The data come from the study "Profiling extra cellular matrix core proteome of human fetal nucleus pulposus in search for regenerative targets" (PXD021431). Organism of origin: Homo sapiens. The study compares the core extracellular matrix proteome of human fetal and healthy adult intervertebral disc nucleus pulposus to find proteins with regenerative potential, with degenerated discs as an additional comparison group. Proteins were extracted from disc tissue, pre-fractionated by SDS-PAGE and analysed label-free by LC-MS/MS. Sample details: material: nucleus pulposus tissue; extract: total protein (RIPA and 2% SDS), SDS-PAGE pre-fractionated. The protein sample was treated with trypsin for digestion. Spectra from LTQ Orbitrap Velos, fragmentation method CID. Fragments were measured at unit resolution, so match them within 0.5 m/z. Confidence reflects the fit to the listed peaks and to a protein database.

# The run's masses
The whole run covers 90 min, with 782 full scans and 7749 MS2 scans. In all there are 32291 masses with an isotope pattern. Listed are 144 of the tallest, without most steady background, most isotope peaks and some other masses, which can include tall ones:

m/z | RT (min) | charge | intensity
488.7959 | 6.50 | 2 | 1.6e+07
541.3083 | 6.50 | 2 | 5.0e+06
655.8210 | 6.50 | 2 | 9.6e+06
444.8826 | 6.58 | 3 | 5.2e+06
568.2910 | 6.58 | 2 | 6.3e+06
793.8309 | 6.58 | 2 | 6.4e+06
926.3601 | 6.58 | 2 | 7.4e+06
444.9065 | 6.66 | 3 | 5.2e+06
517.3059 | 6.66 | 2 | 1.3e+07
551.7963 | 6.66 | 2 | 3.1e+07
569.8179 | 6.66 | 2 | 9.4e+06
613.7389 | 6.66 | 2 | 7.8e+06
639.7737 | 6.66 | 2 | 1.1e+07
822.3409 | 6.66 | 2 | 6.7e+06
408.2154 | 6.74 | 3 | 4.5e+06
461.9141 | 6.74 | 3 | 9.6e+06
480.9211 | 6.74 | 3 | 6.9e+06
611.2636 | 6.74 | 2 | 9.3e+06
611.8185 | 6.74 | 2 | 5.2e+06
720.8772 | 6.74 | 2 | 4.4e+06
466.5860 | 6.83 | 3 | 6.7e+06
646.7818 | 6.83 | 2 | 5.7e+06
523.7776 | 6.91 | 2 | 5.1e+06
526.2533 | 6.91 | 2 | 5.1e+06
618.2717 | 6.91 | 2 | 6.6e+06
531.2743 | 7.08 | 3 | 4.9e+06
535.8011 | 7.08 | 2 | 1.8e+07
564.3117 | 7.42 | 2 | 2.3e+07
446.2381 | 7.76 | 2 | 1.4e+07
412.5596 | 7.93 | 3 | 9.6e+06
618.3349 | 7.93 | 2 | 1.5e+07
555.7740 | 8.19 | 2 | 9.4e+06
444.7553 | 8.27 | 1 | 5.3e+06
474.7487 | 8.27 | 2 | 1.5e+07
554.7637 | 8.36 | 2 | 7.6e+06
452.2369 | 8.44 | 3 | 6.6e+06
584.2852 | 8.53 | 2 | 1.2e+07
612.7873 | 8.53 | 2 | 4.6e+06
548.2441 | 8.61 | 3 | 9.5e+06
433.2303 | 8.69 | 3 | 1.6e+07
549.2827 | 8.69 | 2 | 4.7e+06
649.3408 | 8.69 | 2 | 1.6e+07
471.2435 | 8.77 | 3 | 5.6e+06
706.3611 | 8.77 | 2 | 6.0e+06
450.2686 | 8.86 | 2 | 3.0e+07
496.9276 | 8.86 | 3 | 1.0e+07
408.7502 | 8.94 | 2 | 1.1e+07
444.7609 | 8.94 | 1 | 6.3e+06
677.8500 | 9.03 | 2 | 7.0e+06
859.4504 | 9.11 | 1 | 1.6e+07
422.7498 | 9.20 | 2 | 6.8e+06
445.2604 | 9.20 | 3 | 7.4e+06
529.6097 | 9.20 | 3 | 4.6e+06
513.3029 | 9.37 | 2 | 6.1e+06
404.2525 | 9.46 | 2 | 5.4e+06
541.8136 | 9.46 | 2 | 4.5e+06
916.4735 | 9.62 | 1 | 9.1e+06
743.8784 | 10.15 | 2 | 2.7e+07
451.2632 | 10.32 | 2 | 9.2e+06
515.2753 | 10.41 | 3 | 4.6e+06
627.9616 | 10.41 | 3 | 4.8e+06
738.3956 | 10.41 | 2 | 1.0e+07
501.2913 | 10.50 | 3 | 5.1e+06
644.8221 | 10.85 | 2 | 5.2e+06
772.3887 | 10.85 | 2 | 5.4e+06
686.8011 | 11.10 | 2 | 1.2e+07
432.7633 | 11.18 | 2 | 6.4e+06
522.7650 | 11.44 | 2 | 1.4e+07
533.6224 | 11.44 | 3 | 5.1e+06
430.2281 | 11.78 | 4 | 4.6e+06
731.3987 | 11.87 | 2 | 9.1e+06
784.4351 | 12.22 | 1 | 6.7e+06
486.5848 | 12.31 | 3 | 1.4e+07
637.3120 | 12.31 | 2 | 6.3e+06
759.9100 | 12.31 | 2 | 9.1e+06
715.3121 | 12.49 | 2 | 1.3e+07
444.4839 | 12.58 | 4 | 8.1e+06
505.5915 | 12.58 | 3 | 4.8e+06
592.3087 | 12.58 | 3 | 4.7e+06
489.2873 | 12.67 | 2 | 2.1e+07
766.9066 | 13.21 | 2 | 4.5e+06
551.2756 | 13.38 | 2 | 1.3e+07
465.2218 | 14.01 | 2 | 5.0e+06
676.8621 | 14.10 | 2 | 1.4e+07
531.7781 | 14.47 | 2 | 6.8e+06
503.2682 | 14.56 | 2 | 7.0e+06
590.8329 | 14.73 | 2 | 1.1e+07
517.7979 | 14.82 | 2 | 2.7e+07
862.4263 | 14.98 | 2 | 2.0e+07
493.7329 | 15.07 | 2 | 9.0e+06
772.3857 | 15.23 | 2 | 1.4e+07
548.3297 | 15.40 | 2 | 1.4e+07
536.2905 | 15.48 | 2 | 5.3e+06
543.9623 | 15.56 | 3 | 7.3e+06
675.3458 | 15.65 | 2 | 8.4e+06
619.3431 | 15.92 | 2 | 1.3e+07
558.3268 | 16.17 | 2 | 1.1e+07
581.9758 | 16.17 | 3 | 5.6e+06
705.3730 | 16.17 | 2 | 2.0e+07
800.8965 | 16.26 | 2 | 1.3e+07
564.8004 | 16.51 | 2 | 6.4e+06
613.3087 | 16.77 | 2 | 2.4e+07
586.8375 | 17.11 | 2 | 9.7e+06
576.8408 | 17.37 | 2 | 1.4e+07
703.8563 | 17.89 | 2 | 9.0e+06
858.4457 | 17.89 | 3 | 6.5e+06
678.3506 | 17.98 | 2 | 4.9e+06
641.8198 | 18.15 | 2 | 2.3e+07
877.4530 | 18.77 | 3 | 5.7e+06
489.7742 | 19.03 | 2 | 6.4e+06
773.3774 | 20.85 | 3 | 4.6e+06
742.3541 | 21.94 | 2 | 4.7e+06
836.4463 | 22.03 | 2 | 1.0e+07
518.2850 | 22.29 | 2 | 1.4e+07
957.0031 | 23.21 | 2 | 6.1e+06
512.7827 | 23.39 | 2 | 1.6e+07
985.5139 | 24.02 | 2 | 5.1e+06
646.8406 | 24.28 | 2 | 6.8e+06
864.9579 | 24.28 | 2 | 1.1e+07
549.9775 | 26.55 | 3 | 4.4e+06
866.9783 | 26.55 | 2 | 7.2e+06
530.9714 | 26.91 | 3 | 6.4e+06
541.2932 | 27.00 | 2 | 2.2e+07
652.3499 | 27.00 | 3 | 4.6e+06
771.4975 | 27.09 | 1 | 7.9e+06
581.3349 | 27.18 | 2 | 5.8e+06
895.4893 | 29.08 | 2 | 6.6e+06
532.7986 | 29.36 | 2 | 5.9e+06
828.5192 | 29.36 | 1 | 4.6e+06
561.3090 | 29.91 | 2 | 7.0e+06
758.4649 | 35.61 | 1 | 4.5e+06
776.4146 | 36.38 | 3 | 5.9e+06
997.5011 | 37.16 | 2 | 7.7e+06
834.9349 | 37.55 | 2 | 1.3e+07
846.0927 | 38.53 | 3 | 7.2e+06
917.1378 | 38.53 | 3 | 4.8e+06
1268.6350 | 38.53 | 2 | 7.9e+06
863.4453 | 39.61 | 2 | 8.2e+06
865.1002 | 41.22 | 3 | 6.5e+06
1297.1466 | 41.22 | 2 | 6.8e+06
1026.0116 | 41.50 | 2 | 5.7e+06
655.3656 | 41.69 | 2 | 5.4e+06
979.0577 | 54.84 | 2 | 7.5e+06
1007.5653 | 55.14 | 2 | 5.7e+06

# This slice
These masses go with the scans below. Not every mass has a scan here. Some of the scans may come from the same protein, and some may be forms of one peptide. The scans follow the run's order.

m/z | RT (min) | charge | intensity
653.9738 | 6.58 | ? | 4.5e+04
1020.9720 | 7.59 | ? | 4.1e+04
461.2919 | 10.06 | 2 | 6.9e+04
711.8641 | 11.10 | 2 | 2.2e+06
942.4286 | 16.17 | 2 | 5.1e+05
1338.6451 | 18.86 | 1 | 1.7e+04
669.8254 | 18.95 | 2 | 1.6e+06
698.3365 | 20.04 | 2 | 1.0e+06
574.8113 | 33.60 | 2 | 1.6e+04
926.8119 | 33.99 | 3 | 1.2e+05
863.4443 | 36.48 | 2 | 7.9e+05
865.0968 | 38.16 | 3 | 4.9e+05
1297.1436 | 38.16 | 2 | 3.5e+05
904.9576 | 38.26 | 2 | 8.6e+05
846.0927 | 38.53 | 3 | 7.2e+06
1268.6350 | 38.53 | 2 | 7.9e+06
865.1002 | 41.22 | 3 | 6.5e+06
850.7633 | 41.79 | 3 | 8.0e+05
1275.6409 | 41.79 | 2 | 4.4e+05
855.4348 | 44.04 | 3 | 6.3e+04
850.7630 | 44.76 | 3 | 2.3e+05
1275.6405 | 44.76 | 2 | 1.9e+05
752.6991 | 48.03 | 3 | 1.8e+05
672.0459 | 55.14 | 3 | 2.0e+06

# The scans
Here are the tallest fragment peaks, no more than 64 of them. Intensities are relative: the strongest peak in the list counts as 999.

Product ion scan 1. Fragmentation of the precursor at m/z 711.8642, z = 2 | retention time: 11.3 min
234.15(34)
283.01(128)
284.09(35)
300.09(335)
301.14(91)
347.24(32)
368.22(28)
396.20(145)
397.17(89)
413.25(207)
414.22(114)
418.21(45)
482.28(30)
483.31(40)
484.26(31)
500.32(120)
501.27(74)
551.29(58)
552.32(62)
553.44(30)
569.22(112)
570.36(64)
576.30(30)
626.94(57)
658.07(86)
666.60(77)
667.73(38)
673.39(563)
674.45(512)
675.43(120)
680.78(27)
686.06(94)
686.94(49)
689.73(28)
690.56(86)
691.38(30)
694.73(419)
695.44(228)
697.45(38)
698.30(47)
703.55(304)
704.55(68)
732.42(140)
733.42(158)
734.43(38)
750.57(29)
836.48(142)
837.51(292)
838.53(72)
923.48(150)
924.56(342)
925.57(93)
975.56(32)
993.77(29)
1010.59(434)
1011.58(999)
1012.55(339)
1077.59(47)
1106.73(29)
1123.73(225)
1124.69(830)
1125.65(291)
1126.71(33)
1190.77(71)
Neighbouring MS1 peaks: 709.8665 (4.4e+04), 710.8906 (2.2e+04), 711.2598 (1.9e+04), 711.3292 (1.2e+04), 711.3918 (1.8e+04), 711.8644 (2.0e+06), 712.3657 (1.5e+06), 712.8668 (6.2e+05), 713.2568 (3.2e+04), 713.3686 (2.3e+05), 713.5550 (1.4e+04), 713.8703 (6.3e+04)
Suggested sequence: (+57.02)-NQLSSYPSAALSK [tentative, 45%]
Ion assignments: 234.15 [y2 +SK] | 347.24 [y3 +L] | 418.21 [y4 +A] | 576.30 [y6 +SA] | 673.39 [y7 +P] | 836.48 [y8 +Y] | 923.48 [y9 +S] | 1010.59 [y10 +S] | 1123.73 [y11 +L] | 300.09 [b2 +(+57.02)-NQ] | 413.25 [b3 +L] | 500.32 [b4 +S] | 283.01 [b2-NH3] | 396.20 [b3-NH3] | 482.28 [b4-H2O] | 483.31 [b4-NH3] | 569.22 [b5-H2O] | 732.42 [b6-H2O] | 733.42 [b6-NH3] | 734.43 [b6-NH3 isotope]

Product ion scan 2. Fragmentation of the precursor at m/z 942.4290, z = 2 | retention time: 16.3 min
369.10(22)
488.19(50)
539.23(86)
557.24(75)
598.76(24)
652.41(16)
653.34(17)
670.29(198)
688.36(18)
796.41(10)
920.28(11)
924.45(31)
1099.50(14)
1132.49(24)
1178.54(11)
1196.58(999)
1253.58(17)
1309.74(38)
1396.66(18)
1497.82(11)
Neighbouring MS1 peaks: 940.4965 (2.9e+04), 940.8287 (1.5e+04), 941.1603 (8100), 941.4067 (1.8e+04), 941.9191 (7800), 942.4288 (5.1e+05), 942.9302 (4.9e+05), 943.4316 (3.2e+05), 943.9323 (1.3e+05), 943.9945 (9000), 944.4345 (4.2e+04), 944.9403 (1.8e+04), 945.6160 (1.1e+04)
Suggested sequence: (+57.02)-ISETSLPPDM(+15.99)YEC(+57.02)LR [doubtful, 30%]
Ion assignments: 1099.50 [y8] | 1196.58 [y9 +P] | 598.76 [y9++] | 1309.74 [y10 +L] | 1396.66 [y11 +S] | 488.19 [b4] | 688.36 [b6 +SL] | 1178.54 [y9-H2O] | 369.10 [b3-H2O] | 557.24 [b5-H2O] | 670.29 [b6-H2O]

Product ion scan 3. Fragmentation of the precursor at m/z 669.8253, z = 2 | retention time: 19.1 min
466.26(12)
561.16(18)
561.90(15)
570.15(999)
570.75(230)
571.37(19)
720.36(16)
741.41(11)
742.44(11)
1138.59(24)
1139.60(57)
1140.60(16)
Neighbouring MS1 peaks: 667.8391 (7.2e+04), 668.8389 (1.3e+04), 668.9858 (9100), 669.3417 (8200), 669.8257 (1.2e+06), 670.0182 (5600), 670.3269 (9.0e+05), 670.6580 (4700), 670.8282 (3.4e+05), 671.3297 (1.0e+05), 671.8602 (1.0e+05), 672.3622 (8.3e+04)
Suggested sequence: SIPDNAFQSFGR [fairly confident, 90%]
Ion assignments: 466.26 [y4] | 1138.59 [y10] | 570.15 [y10++]

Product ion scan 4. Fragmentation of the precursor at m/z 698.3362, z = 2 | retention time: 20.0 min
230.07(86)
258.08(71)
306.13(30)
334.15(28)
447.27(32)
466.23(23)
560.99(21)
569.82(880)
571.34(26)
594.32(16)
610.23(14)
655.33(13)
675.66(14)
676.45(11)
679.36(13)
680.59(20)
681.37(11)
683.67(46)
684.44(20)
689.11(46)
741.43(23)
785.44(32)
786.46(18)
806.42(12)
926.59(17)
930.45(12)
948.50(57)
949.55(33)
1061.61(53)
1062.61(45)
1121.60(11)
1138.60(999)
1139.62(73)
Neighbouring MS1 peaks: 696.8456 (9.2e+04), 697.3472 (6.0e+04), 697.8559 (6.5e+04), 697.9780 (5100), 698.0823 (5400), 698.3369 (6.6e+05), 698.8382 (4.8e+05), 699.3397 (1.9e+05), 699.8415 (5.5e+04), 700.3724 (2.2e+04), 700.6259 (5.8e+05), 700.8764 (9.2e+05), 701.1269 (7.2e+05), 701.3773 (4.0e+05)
Suggested sequence: (+57.02)-SIPDNAFQSFGR [doubtful, 30%]
Ion assignments: 466.23 [y4] | 594.32 [y5 +Q] | 741.43 [y6 +F] | 1138.60 [y10] | 569.82 [y10++] | 258.08 [b2 +(+57.02)-SI] | 655.33 [b6] | 930.45 [b8 +FQ] | 560.99 [y10-H2O++] | 785.44 [b7-NH3] | 230.07 [a2] | 786.46 [b7-NH3 isotope] | 1139.62 [y10 isotope]

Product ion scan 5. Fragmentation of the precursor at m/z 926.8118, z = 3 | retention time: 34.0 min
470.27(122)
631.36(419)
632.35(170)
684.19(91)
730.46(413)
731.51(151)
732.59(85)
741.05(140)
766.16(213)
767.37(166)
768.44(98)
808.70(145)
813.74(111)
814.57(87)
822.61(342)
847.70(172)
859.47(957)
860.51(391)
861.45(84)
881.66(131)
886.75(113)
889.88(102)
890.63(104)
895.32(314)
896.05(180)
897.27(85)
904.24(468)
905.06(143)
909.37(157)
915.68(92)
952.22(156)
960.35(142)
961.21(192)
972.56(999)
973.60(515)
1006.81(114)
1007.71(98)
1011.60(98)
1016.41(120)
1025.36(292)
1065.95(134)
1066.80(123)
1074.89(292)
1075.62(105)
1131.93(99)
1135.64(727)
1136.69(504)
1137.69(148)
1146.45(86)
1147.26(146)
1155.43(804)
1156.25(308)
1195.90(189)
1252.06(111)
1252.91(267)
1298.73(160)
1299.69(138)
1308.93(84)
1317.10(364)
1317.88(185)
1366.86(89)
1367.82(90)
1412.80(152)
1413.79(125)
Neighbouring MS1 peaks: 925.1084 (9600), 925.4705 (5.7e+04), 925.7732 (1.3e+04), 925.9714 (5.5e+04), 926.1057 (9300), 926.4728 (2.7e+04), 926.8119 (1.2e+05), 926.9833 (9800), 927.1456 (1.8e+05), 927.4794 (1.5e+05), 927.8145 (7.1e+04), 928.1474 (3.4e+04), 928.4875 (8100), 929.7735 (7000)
Suggested sequence: LKN(+0.98)IPTVNENLENYYLEVNQLEK [tentative, 55%] / LKNIPTVN(+0.98)ENLENYYLEVNQLEK [doubtful, 25%] / LKNIPTVNEN(+0.98)LENYYLEVNQLEK [doubtful, 10%]
Ion assignments, assuming the first: 631.36 [y5] | 730.46 [y6 +V] | 859.47 [y7 +E] | 972.56 [y8 +L] | 1135.64 [y9 +Y] | 1298.73 [y10 +Y] | 1412.80 [y11 +N] | 1006.81 [y16++] | 1155.43 [y19++ +PTV] | 470.27 [b4] | 881.66 [b8] | 1366.86 [b12] | 684.19 [b12++] | 741.05 [b13++ +N] | 822.61 [b14++ +Y] | 904.24 [b15++ +Y] | 1025.36 [b17++ +LE] | 1074.89 [b18++ +V] | 1131.93 [b19++ +N] | 1195.90 [b20++ +Q] | 1252.06 [b21++ +L] | 1317.10 [b22++ +E] | 632.35 [y5 isotope] | 731.51 [y6 isotope] | 860.51 [y7 isotope] | 973.60 [y8 isotope] | 1136.69 [y9 isotope] | 1299.69 [y10 isotope] | 1367.82 [b12 isotope] | 1413.79 [y11 isotope]

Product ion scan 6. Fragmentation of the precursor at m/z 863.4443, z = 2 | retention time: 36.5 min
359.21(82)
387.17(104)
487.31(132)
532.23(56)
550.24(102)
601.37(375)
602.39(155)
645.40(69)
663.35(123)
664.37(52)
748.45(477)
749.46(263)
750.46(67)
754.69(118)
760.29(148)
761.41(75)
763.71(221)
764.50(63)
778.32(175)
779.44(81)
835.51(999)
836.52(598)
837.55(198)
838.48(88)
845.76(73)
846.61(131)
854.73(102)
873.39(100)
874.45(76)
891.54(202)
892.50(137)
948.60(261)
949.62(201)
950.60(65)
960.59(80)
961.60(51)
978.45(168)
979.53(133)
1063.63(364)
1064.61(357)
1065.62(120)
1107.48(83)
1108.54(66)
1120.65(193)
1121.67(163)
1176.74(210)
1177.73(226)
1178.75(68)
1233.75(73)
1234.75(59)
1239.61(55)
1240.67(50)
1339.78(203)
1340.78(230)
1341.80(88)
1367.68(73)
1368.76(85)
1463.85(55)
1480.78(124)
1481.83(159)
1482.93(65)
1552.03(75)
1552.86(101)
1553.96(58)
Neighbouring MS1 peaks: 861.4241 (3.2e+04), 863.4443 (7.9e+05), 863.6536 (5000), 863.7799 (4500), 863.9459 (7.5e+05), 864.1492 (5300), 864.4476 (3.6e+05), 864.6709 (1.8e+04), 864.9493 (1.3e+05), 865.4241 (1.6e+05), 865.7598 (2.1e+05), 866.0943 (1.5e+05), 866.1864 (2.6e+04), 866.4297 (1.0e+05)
Suggested sequence: (+57.02)-SLEYLDLSFNQIAR [tentative, 50%] / SLE(+57.02)YLDLSFNQIAR [doubtful, 25%]
Ion assignments, assuming the first: 487.31 [y4] | 601.37 [y5 +N] | 748.45 [y6 +F] | 835.51 [y7 +S] | 948.60 [y8 +L] | 1063.63 [y9 +D] | 1176.74 [y10 +L] | 1339.78 [y11 +Y] | 387.17 [b3 +(+57.02)-SLE] | 550.24 [b4 +Y] | 663.35 [b5 +L] | 778.32 [b6 +D] | 891.54 [b7 +L] | 978.45 [b8 +S] | 1239.61 [b10 +FN] | 1367.68 [b11 +Q] | 1480.78 [b12 +I] | 1552.03 [b13 +A] | 532.23 [b4-H2O] | 645.40 [b5-H2O] | 960.59 [b8-H2O] | 1463.85 [b12-NH3] | 359.21 [a3 or y3] | 854.73 [precursor-H2O++] | 602.39 [y5 isotope] | 664.37 [b5 isotope] | 749.46 [y6 isotope] | 779.44 [b6 isotope] | 836.52 [y7 isotope] | 892.50 [b7 isotope] | 949.62 [y8 isotope] | 961.60 [b8-H2O isotope] | 979.53 [b8 isotope] | 1240.67 [b10 isotope]

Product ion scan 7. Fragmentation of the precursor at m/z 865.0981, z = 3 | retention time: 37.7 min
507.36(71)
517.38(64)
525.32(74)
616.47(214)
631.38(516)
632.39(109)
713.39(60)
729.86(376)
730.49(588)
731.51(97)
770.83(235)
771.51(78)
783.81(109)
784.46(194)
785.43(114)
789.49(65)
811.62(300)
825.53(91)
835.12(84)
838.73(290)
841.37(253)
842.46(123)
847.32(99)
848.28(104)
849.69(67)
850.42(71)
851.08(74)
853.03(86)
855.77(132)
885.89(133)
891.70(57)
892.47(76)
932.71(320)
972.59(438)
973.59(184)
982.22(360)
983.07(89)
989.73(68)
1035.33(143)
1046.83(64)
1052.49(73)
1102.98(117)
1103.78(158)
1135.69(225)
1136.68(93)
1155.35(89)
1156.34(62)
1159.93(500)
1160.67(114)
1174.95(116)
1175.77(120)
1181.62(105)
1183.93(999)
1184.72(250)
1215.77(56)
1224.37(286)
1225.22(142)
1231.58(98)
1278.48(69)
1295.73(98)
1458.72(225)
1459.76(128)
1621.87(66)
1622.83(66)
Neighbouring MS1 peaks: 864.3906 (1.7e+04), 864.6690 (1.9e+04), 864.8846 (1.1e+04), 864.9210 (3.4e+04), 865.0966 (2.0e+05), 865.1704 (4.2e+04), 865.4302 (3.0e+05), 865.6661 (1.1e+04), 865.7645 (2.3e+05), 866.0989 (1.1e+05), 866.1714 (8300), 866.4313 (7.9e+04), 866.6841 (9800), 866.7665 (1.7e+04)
Suggested sequence: NIPTVNE(+57.02)NLENYYLEVNQLEK [leaning, 65%]
Ion assignments: 517.38 [y4] | 631.38 [y5 +N] | 730.49 [y6 +V] | 972.59 [y8 +LE] | 1135.69 [y9 +Y] | 771.51 [y12++ +ENY] | 1035.33 [y16++] | 1183.93 [y19++ +PTV] | 525.32 [b5] | 825.53 [b7 +NE(+57.02)] | 1052.49 [b9 +NL] | 1181.62 [b10 +E] | 1295.73 [b11 +N] | 1458.72 [b12 +Y] | 729.86 [b12++] | 1621.87 [b13 +Y] | 811.62 [b13++] | 932.71 [b15++ +LE] | 982.22 [b16++ +V] | 1102.98 [b18++ +NQ] | 1159.93 [b19++ +L] | 1224.37 [b20++ +E] | 713.39 [y6-NH3] | 507.36 [b5-H2O] | 632.39 [y5 isotope] | 731.51 [y6 isotope] | 973.59 [y8 isotope] | 1136.68 [y9 isotope] | 1459.76 [b12 isotope] | 1622.83 [b13 isotope]

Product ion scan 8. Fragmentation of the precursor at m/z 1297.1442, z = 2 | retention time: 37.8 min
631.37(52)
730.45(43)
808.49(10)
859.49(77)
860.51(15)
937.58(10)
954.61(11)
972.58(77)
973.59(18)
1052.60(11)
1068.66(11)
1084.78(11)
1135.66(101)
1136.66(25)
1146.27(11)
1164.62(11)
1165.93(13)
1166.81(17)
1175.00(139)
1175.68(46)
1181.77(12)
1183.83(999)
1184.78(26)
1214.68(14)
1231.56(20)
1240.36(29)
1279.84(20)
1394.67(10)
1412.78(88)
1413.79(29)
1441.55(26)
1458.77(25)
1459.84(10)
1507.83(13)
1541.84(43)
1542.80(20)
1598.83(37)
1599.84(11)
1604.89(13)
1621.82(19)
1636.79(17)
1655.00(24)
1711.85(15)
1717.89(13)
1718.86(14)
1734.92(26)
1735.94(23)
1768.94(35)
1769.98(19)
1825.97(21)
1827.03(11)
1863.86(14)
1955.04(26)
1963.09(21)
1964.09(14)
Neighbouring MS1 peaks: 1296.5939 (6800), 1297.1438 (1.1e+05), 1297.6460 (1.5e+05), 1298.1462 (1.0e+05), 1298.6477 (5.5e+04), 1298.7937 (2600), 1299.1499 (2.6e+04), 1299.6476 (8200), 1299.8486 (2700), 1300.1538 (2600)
Suggested sequence: NIPTVNE(+57.02)NLENYYLEVNQLEK [leaning, 65%] / NIPTVNENLE(+57.02)NYYLEVNQLEK [doubtful, 5%]
Ion assignments, assuming the first: 631.37 [y5] | 730.45 [y6 +V] | 859.49 [y7 +E] | 972.58 [y8 +L] | 1135.66 [y9 +Y] | 1412.78 [y11 +NY] | 1541.84 [y12 +E] | 1655.00 [y13 +L] | 1768.94 [y14 +N] | 1955.04 [y15 +E(+57.02)] | 1183.83 [y19++] | 1240.36 [y20++ +I] | 1458.77 [b12] | 1621.82 [b13 +Y] | 1734.92 [b14 +L] | 1963.09 [b16 +EV] | 808.49 [b7-NH3] | 1175.00 [y19-H2O++ or y19-NH3++] | 860.51 [y7 isotope] | 973.59 [y8 isotope] | 1136.66 [y9 isotope] | 1413.79 [y11 isotope] | 1459.84 [b12 isotope] | 1542.80 [y12 isotope] | 1735.94 [b14 isotope] | 1769.98 [y14 isotope] | 1964.09 [b16 isotope]

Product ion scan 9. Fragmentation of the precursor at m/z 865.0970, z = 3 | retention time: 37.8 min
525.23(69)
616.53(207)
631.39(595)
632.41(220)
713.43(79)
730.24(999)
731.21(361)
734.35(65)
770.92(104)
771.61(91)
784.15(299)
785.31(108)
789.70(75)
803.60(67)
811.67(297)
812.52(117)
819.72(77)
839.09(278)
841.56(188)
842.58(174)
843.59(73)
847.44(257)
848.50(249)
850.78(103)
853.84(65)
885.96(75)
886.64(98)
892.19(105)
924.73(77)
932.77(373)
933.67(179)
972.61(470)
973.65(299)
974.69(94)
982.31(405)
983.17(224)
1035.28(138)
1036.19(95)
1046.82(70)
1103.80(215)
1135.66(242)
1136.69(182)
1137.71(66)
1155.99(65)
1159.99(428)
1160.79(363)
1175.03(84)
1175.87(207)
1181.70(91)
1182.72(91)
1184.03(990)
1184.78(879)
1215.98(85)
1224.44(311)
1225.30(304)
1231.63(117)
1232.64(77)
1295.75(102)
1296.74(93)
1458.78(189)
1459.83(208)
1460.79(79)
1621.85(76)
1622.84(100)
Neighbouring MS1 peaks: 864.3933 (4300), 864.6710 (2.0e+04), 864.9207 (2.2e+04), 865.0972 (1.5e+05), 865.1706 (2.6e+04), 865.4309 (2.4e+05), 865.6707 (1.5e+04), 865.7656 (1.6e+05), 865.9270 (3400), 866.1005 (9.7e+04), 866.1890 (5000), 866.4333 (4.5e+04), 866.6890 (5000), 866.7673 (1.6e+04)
Suggested sequence: NIPTVNE(+57.02)NLENYYLEVNQLEK [doubtful, 15%] / (+57.02)-NIPTVNENLENYYLEVNQLEK [doubtful, 10%] / NIPTVNENLE(+57.02)NYYLEVNQLEK [doubtful, 10%]
Ion assignments, assuming the first: 631.39 [y5] | 972.61 [y8 +LEV] | 1135.66 [y9 +Y] | 771.61 [y12++ +ENY] | 1035.28 [y16++] | 1184.03 [y19++ +PTV] | 525.23 [b5] | 1181.70 [b10] | 1295.75 [b11 +N] | 1458.78 [b12 +Y] | 1621.85 [b13 +Y] | 811.67 [b13++] | 932.77 [b15++ +LE] | 982.31 [b16++ +V] | 1159.99 [b19++ +NQL] | 1224.44 [b20++ +E] | 713.43 [y6-NH3] | 841.56 [y7-H2O] | 730.24 [b12++ or y6] | 632.41 [y5 isotope] | 973.65 [y8 isotope] | 1136.69 [y9 isotope] | 1296.74 [b11 isotope] | 1459.83 [b12 isotope]

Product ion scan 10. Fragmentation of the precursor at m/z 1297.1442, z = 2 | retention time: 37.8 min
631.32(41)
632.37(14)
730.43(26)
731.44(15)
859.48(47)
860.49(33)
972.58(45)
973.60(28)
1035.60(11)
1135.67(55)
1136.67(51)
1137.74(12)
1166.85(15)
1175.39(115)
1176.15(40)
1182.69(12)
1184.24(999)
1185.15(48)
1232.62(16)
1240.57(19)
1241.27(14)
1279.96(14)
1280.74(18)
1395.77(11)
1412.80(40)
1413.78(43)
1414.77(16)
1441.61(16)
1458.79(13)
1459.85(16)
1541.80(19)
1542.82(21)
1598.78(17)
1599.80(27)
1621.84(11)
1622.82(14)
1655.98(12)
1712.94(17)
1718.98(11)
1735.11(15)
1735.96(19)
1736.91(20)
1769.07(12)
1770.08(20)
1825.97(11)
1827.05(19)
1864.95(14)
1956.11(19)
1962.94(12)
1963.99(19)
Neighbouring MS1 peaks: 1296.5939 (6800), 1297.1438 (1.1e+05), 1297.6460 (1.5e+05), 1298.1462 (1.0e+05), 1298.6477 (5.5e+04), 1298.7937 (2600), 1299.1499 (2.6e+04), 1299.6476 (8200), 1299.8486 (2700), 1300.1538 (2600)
Suggested sequence: (+57.02)-NIPTVNENLENYYLEVNQLEK [doubtful, 30%]
Ion assignments: 631.32 [y5] | 730.43 [y6 +V] | 859.48 [y7 +E] | 972.58 [y8 +L] | 1135.67 [y9 +Y] | 1412.80 [y11 +NY] | 1621.84 [b13] | 1962.94 [b16 +LEV] | 632.37 [y5 isotope] | 731.44 [y6 isotope] | 860.49 [y7 isotope] | 973.60 [y8 isotope] | 1413.78 [y11 isotope]

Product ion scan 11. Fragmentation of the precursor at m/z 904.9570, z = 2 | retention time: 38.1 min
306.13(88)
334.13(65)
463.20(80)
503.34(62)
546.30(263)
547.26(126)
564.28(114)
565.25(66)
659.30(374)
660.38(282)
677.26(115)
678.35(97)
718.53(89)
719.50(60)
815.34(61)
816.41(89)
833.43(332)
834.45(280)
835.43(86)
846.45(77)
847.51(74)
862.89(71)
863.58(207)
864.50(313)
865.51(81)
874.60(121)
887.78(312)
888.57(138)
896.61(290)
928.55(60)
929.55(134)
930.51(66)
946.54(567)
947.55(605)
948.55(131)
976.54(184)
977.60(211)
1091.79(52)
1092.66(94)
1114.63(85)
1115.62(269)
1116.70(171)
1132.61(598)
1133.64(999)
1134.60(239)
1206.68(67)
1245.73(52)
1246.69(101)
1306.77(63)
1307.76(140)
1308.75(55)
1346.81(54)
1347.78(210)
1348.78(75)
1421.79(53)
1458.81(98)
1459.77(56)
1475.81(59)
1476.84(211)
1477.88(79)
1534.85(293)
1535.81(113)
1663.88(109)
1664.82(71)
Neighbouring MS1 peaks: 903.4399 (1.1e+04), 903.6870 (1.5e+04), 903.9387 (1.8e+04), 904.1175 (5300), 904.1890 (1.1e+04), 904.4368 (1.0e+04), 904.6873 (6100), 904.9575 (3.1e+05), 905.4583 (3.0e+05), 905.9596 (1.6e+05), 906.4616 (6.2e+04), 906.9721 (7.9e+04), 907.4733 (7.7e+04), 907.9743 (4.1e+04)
Suggested sequence: no reliable match

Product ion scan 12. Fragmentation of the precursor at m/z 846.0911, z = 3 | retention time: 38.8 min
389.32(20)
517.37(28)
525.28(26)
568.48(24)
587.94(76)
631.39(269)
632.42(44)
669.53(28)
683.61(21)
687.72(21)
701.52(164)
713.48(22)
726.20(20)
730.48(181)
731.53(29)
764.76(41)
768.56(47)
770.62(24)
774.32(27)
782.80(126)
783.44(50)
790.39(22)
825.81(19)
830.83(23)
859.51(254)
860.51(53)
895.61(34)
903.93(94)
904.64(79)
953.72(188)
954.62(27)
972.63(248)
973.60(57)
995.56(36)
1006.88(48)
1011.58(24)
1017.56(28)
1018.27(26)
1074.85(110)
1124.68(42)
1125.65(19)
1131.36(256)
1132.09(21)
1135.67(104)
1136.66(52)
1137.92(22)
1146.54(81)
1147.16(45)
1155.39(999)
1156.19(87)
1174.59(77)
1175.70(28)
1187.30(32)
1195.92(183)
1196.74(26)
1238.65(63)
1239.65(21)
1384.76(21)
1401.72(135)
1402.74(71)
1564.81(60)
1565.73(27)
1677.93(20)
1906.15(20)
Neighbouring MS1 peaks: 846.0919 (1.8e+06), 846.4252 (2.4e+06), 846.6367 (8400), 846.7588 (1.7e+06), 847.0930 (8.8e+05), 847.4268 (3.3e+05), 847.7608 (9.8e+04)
Suggested sequence: NIPTVNENLENYYLEVNQLEK [confident, 99%]
Ion assignments: 389.32 [y3 +LEK] | 517.37 [y4 +Q] | 631.39 [y5 +N] | 730.48 [y6 +V] | 859.51 [y7 +E] | 972.63 [y8 +L] | 1135.67 [y9 +Y] | 568.48 [y9++] | 1155.39 [y19++] | 525.28 [b5] | 768.56 [b7 +NE] | 995.56 [b9 +NL] | 1124.68 [b10 +E] | 1238.65 [b11 +N] | 1401.72 [b12 +Y] | 701.52 [b12++] | 1564.81 [b13 +Y] | 782.80 [b13++] | 1677.93 [b14 +L] | 903.93 [b15++ +E] | 953.72 [b16++ +V] | 1074.85 [b18++ +NQ] | 1131.36 [b19++ +L] | 1195.92 [b20++ +E] | 713.48 [y6-NH3] | 1384.76 [b12-NH3] | 1146.54 [y19-NH3++ or y19-H2O++] | 632.42 [y5 isotope] | 731.53 [y6 isotope] | 860.51 [y7 isotope] | 973.60 [y8 isotope] | 1125.65 [b10 isotope] | 1136.66 [y9 isotope] | 1239.65 [b11 isotope] | 1402.74 [b12 isotope] | 1565.73 [b13 isotope]

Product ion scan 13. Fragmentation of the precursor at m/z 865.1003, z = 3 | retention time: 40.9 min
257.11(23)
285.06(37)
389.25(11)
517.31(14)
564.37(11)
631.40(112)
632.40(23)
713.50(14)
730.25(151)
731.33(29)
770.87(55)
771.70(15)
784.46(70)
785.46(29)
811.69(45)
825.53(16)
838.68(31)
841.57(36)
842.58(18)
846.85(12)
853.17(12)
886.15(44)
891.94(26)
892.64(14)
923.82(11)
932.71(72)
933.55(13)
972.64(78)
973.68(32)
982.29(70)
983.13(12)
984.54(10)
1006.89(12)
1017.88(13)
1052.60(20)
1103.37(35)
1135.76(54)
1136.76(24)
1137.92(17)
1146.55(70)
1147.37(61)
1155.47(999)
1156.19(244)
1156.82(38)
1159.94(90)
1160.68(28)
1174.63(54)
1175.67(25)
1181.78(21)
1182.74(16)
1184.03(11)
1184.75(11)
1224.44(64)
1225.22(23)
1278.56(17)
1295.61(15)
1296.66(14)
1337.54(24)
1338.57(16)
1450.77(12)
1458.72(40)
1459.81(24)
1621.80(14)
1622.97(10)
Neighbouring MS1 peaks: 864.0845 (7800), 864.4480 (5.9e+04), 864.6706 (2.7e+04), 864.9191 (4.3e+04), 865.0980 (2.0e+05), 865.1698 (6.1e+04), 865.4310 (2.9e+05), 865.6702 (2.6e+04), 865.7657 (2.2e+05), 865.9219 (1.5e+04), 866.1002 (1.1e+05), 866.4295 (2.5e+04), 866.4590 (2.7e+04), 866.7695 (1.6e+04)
Against scan 12, the neutral mass is about 57.03 Da heavier. Recurring here: that scan's y5, y8, y9 and y19++. Moved by the same mass, divided by the ion's charge: scan 12's b10 to 1181.78, b12 to 1458.72, b13 to 1621.80, b13++ to 811.69, b15++ to 932.71.
Suggested sequence: (+57.02)-NIPTVNENLENYYLEVNQLEK [leaning, 70%]
Ion assignments: 631.40 [y5] | 972.64 [y8 +LEV] | 1135.76 [y9 +Y] | 1155.47 [y19++] | 285.06 [b2 +(+57.02)-NI] | 1181.78 [b10] | 1458.72 [b12 +NY] | 1621.80 [b13 +Y] | 811.69 [b13++] | 932.71 [b15++ +LE] | 982.29 [b16++ +V] | 1103.37 [b18++ +NQ] | 1159.94 [b19++ +L] | 1224.44 [b20++ +E] | 841.57 [y7-H2O] | 257.11 [a2] | 730.25 [y6 or b12++] | 632.40 [y5 isotope] | 842.58 [y7-H2O isotope] | 973.68 [y8 isotope] | 1136.76 [y9 isotope] | 1182.74 [b10 isotope] | 1459.81 [b12 isotope] | 1622.97 [b13 isotope]

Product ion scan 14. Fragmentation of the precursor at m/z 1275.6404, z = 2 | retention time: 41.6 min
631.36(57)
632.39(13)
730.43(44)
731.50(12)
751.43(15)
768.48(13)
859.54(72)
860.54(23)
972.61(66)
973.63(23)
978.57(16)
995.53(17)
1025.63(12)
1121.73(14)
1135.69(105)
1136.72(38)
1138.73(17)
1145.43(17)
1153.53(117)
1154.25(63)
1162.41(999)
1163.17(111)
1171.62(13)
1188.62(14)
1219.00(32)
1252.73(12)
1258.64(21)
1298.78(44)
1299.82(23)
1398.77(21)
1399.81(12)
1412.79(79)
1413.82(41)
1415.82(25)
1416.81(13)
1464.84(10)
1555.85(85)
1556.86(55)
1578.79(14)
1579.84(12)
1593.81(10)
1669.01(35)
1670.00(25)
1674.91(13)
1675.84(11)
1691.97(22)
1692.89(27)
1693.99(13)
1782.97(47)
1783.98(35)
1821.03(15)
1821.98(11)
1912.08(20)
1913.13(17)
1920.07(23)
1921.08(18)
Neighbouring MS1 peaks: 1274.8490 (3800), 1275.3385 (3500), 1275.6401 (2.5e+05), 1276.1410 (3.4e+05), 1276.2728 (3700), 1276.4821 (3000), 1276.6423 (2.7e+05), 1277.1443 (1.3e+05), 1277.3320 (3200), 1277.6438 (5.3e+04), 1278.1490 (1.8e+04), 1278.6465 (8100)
Relative to scan 12, this peptide measures about 14.01 Da heavier. The peaks in common include scan 12's b7, y5, y6, y7, y8 and y9. Moved by the same mass, divided by the ion's charge: scan 12's b11 to 1252.73, b12 to 1415.82, b13 to 1578.79, b14 to 1691.97, y19++ to 1162.41.
Suggested sequence: NIPTVNENLE(+14.02)NYYLEVNQLEK [fairly confident, 90%]
Ion assignments: 631.36 [y5] | 730.43 [y6 +V] | 859.54 [y7 +E] | 972.61 [y8 +L] | 1135.69 [y9 +Y] | 1298.78 [y10 +Y] | 1412.79 [y11 +N] | 1555.85 [y12 +E(+14.02)] | 1669.01 [y13 +L] | 1782.97 [y14 +N] | 1912.08 [y15 +E] | 1162.41 [y19++] | 768.48 [b7] | 1252.73 [b11] | 1415.82 [b12 +Y] | 1578.79 [b13 +Y] | 1691.97 [b14 +L] | 1920.07 [b16 +EV] | 751.43 [b7-NH3] | 978.57 [b9-NH3] | 1398.77 [b12-NH3] | 1153.53 [y19-H2O++ or y19-NH3++] | 632.39 [y5 isotope] | 731.50 [y6 isotope] | 860.54 [y7 isotope] | 973.63 [y8 isotope] | 1136.72 [y9 isotope] | 1299.82 [y10 isotope] | 1399.81 [b12-NH3 isotope] | 1413.82 [y11 isotope] | 1416.81 [b12 isotope] | 1556.86 [y12 isotope] | 1579.84 [b13 isotope] | 1670.00 [y13 isotope] | 1692.89 [b14 isotope] | 1783.98 [y14 isotope] | 1913.13 [y15 isotope] | 1921.08 [b16 isotope]

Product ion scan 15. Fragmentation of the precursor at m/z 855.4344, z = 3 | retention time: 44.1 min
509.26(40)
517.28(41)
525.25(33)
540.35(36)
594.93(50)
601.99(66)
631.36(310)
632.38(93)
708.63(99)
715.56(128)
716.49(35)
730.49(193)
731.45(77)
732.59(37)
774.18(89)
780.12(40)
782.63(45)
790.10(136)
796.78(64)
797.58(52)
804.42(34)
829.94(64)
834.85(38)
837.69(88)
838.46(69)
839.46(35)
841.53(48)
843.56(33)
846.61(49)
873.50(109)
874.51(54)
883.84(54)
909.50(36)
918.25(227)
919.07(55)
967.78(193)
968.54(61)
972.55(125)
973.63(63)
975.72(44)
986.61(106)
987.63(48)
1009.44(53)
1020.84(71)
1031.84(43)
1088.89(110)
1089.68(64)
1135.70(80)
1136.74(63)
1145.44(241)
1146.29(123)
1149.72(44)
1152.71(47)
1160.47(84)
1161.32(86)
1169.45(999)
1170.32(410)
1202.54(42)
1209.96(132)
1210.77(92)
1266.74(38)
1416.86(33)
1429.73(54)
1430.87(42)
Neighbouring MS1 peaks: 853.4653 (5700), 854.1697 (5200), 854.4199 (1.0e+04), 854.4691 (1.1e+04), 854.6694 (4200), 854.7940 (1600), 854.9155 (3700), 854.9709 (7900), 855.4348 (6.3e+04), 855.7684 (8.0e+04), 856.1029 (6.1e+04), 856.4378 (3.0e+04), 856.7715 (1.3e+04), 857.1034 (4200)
Suggested sequence: not identified

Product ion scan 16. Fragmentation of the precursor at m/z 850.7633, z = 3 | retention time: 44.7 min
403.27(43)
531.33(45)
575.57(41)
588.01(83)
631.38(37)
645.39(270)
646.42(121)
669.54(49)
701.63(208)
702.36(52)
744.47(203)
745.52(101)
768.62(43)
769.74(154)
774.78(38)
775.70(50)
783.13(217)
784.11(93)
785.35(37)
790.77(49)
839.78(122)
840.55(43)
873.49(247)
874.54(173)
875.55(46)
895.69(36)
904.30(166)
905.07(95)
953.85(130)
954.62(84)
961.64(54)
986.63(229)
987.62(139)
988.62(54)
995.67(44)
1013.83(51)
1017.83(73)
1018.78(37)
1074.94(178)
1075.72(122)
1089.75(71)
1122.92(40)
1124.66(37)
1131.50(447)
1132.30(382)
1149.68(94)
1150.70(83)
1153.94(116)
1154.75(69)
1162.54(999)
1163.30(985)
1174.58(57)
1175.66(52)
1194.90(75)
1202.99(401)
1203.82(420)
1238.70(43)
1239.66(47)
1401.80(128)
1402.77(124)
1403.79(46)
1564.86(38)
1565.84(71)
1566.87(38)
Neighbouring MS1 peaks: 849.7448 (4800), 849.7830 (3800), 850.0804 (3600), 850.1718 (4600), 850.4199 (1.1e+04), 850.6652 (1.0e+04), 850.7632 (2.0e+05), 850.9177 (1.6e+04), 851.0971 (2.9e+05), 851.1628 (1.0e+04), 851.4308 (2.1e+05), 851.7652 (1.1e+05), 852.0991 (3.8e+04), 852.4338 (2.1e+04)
Relative to scan 12, the neutral mass is about 14.02 Da heavier. Shared peaks include scan 12's b12, b12++, b13, b13++, b15++, b16++, b18++ and b19++. Shifted by that mass, divided by the ion's charge: that scan's b20++ to 1202.99, y3 to 403.27, y4 to 531.33, y5 to 645.39, y6 to 744.47.
Suggested sequence: NIPTVNENLENYYLEVNQLE(+14.02)K [fairly confident, 90%]
Ion assignments: 403.27 [y3 +LE(+14.02)K] | 531.33 [y4 +Q] | 645.39 [y5 +N] | 744.47 [y6 +V] | 873.49 [y7 +E] | 986.63 [y8 +L] | 1149.68 [y9 +Y] | 575.57 [y9++] | 1162.54 [y19++] | 995.67 [b9] | 1124.66 [b10 +E] | 1238.70 [b11 +N] | 1401.80 [b12 +Y] | 701.63 [b12++] | 1564.86 [b13 +Y] | 783.13 [b13++] | 839.78 [b14++ +L] | 904.30 [b15++ +E] | 953.85 [b16++ +V] | 1074.94 [b18++ +NQ] | 1131.50 [b19++ +L] | 1202.99 [b20++ +E(+14.02)] | 646.42 [y5 isotope] | 745.52 [y6 isotope] | 874.54 [y7 isotope] | 987.62 [y8 isotope] | 1150.70 [y9 isotope] | 1402.77 [b12 isotope]

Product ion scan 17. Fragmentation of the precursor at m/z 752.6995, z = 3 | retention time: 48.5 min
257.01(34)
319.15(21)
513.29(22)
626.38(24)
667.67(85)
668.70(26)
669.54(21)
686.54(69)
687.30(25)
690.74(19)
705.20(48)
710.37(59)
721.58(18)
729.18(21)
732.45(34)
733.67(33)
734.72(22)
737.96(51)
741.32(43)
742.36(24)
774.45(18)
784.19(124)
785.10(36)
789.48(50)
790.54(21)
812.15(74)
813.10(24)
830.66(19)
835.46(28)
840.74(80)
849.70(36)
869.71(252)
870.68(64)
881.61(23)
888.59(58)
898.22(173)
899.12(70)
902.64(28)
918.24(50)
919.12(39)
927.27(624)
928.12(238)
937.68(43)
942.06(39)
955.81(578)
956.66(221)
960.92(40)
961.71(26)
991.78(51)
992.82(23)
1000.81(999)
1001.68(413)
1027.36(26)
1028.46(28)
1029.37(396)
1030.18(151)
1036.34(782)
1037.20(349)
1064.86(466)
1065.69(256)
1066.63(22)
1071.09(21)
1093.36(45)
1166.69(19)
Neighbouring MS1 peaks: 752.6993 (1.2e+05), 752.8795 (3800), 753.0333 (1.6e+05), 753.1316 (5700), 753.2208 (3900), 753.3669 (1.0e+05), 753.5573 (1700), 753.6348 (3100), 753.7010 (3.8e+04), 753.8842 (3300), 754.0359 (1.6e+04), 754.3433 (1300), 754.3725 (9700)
Suggested sequence: (+57.02)-AGAFDDLTELTYLYLDHNK [tentative, 40%] / AGAFDDLTE(+57.02)LTYLYLDHNK [doubtful, 20%]
Ion assignments, assuming the first: 513.29 [y4] | 626.38 [y5 +L] | 789.48 [y6 +Y] | 902.64 [y7 +L] | 1166.69 [y9 +TY] | 812.15 [y13++] | 869.71 [y14++ +D] | 927.27 [y15++ +D] | 1000.81 [y16++ +F] | 667.67 [y16+++] | 1036.34 [y17++ +A] | 1064.86 [y18++ +G] | 790.54 [y6 isotope]

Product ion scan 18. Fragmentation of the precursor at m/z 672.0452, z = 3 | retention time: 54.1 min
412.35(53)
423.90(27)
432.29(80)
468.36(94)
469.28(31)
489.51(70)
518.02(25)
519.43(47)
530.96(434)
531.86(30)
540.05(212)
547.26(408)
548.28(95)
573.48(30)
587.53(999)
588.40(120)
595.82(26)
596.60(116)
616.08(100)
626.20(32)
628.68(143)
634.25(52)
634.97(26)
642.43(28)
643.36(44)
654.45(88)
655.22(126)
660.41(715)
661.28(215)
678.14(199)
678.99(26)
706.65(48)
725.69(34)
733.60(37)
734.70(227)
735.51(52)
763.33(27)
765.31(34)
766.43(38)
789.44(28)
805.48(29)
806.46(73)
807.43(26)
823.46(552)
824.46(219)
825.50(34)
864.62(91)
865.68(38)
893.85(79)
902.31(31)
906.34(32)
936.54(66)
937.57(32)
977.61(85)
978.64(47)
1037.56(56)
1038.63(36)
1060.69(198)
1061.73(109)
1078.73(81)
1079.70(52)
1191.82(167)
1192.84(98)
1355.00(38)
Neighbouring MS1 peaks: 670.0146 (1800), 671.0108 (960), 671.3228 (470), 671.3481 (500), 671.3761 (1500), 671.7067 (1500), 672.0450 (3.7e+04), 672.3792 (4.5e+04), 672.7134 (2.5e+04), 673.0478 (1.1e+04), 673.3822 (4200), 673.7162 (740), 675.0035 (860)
Suggested sequence: LPSGLPVSLLTLYLD(+57.02)NNK [tentative, 60%]
Ion assignments: 547.26 [y4] | 660.41 [y5 +L] | 823.46 [y6 +Y] | 412.35 [y6++] | 936.54 [y7 +L] | 1037.56 [y8 +T] | 519.43 [y8++] | 468.36 [b5] | 864.62 [b9] | 977.61 [b10 +L] | 489.51 [b10++] | 1078.73 [b11 +T] | 540.05 [b11++] | 1191.82 [b12 +L] | 596.60 [b12++] | 1355.00 [b13 +Y] | 678.14 [b13++] | 734.70 [b14++ +L] | 642.43 [y5-H2O] | 643.36 [y5-NH3] | 805.48 [y6-H2O] | 806.46 [y6-NH3] | 423.90 [b9-H2O++] | 1060.69 [b11-H2O] | 530.96 [b11-H2O++] | 587.53 [b12-H2O++] | 469.28 [b5 isotope] | 548.28 [y4 isotope] | 661.28 [y5 isotope] | 807.43 [y6-NH3 isotope] | 824.46 [y6 isotope] | 865.68 [b9 isotope] | 937.57 [y7 isotope] | 978.64 [b10 isotope] | 1038.63 [y8 isotope] | 1061.73 [b11-H2O isotope] | 1079.70 [b11 isotope] | 1192.84 [b12 isotope]

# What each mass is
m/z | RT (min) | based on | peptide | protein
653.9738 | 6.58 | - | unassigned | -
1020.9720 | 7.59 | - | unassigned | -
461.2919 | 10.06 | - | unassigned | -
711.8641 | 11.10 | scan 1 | (+57.02)-NQLSSYPSAALSK (only a guess) | CHAD, if the peptide is right
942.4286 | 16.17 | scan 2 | (+57.02)-ISETSLPPDM(+15.99)YEC(+57.02)LR (only a guess) | LUM, if the peptide is right
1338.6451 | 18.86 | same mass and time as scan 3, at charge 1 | SIPDNAFQSFGR | CHAD
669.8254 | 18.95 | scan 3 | SIPDNAFQSFGR | CHAD
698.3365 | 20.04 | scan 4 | (+57.02)-SIPDNAFQSFGR (only a guess) | CHAD, if the peptide is right
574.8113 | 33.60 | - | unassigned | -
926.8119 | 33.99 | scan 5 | LKN(+0.98)IPTVNENLENYYLEVNQLEK (site uncertain) | LUM
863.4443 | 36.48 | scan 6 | (+57.02)-SLEYLDLSFNQIAR (only a guess) | LUM, if the peptide is right
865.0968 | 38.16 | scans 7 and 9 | NIPTVNE(+57.02)NLENYYLEVNQLEK (uncertain) | LUM, if the peptide is right
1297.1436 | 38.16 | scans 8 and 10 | NIPTVNE(+57.02)NLENYYLEVNQLEK (uncertain) | LUM, if the peptide is right
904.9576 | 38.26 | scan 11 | unassigned | -
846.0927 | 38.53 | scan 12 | NIPTVNENLENYYLEVNQLEK | LUM
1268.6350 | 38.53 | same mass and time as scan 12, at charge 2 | NIPTVNENLENYYLEVNQLEK | LUM
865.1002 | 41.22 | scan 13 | (+57.02)-NIPTVNENLENYYLEVNQLEK (uncertain) | LUM, if the peptide is right
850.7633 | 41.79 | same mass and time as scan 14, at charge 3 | NIPTVNENLE(+14.02)NYYLEVNQLEK | LUM
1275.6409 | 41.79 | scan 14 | NIPTVNENLE(+14.02)NYYLEVNQLEK | LUM
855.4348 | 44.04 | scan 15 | unassigned | -
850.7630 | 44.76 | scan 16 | NIPTVNENLENYYLEVNQLE(+14.02)K | LUM
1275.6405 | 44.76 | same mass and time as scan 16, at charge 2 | NIPTVNENLENYYLEVNQLE(+14.02)K | LUM
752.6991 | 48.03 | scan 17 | (+57.02)-AGAFDDLTELTYLYLDHNK (only a guess) | CHAD, if the peptide is right
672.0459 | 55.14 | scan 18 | LPSGLPVSLLTLYLD(+57.02)NNK (uncertain) | LUM, if the peptide is right

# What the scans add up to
- Scans 5, 12, 14 and 16: 2 peptides of Lumican (LUM, P51884). These scans cover residues 266-288 of its 338 residues. Scans 2, 6, 7, 8, 9, 10, 13 and 18 may belong here too.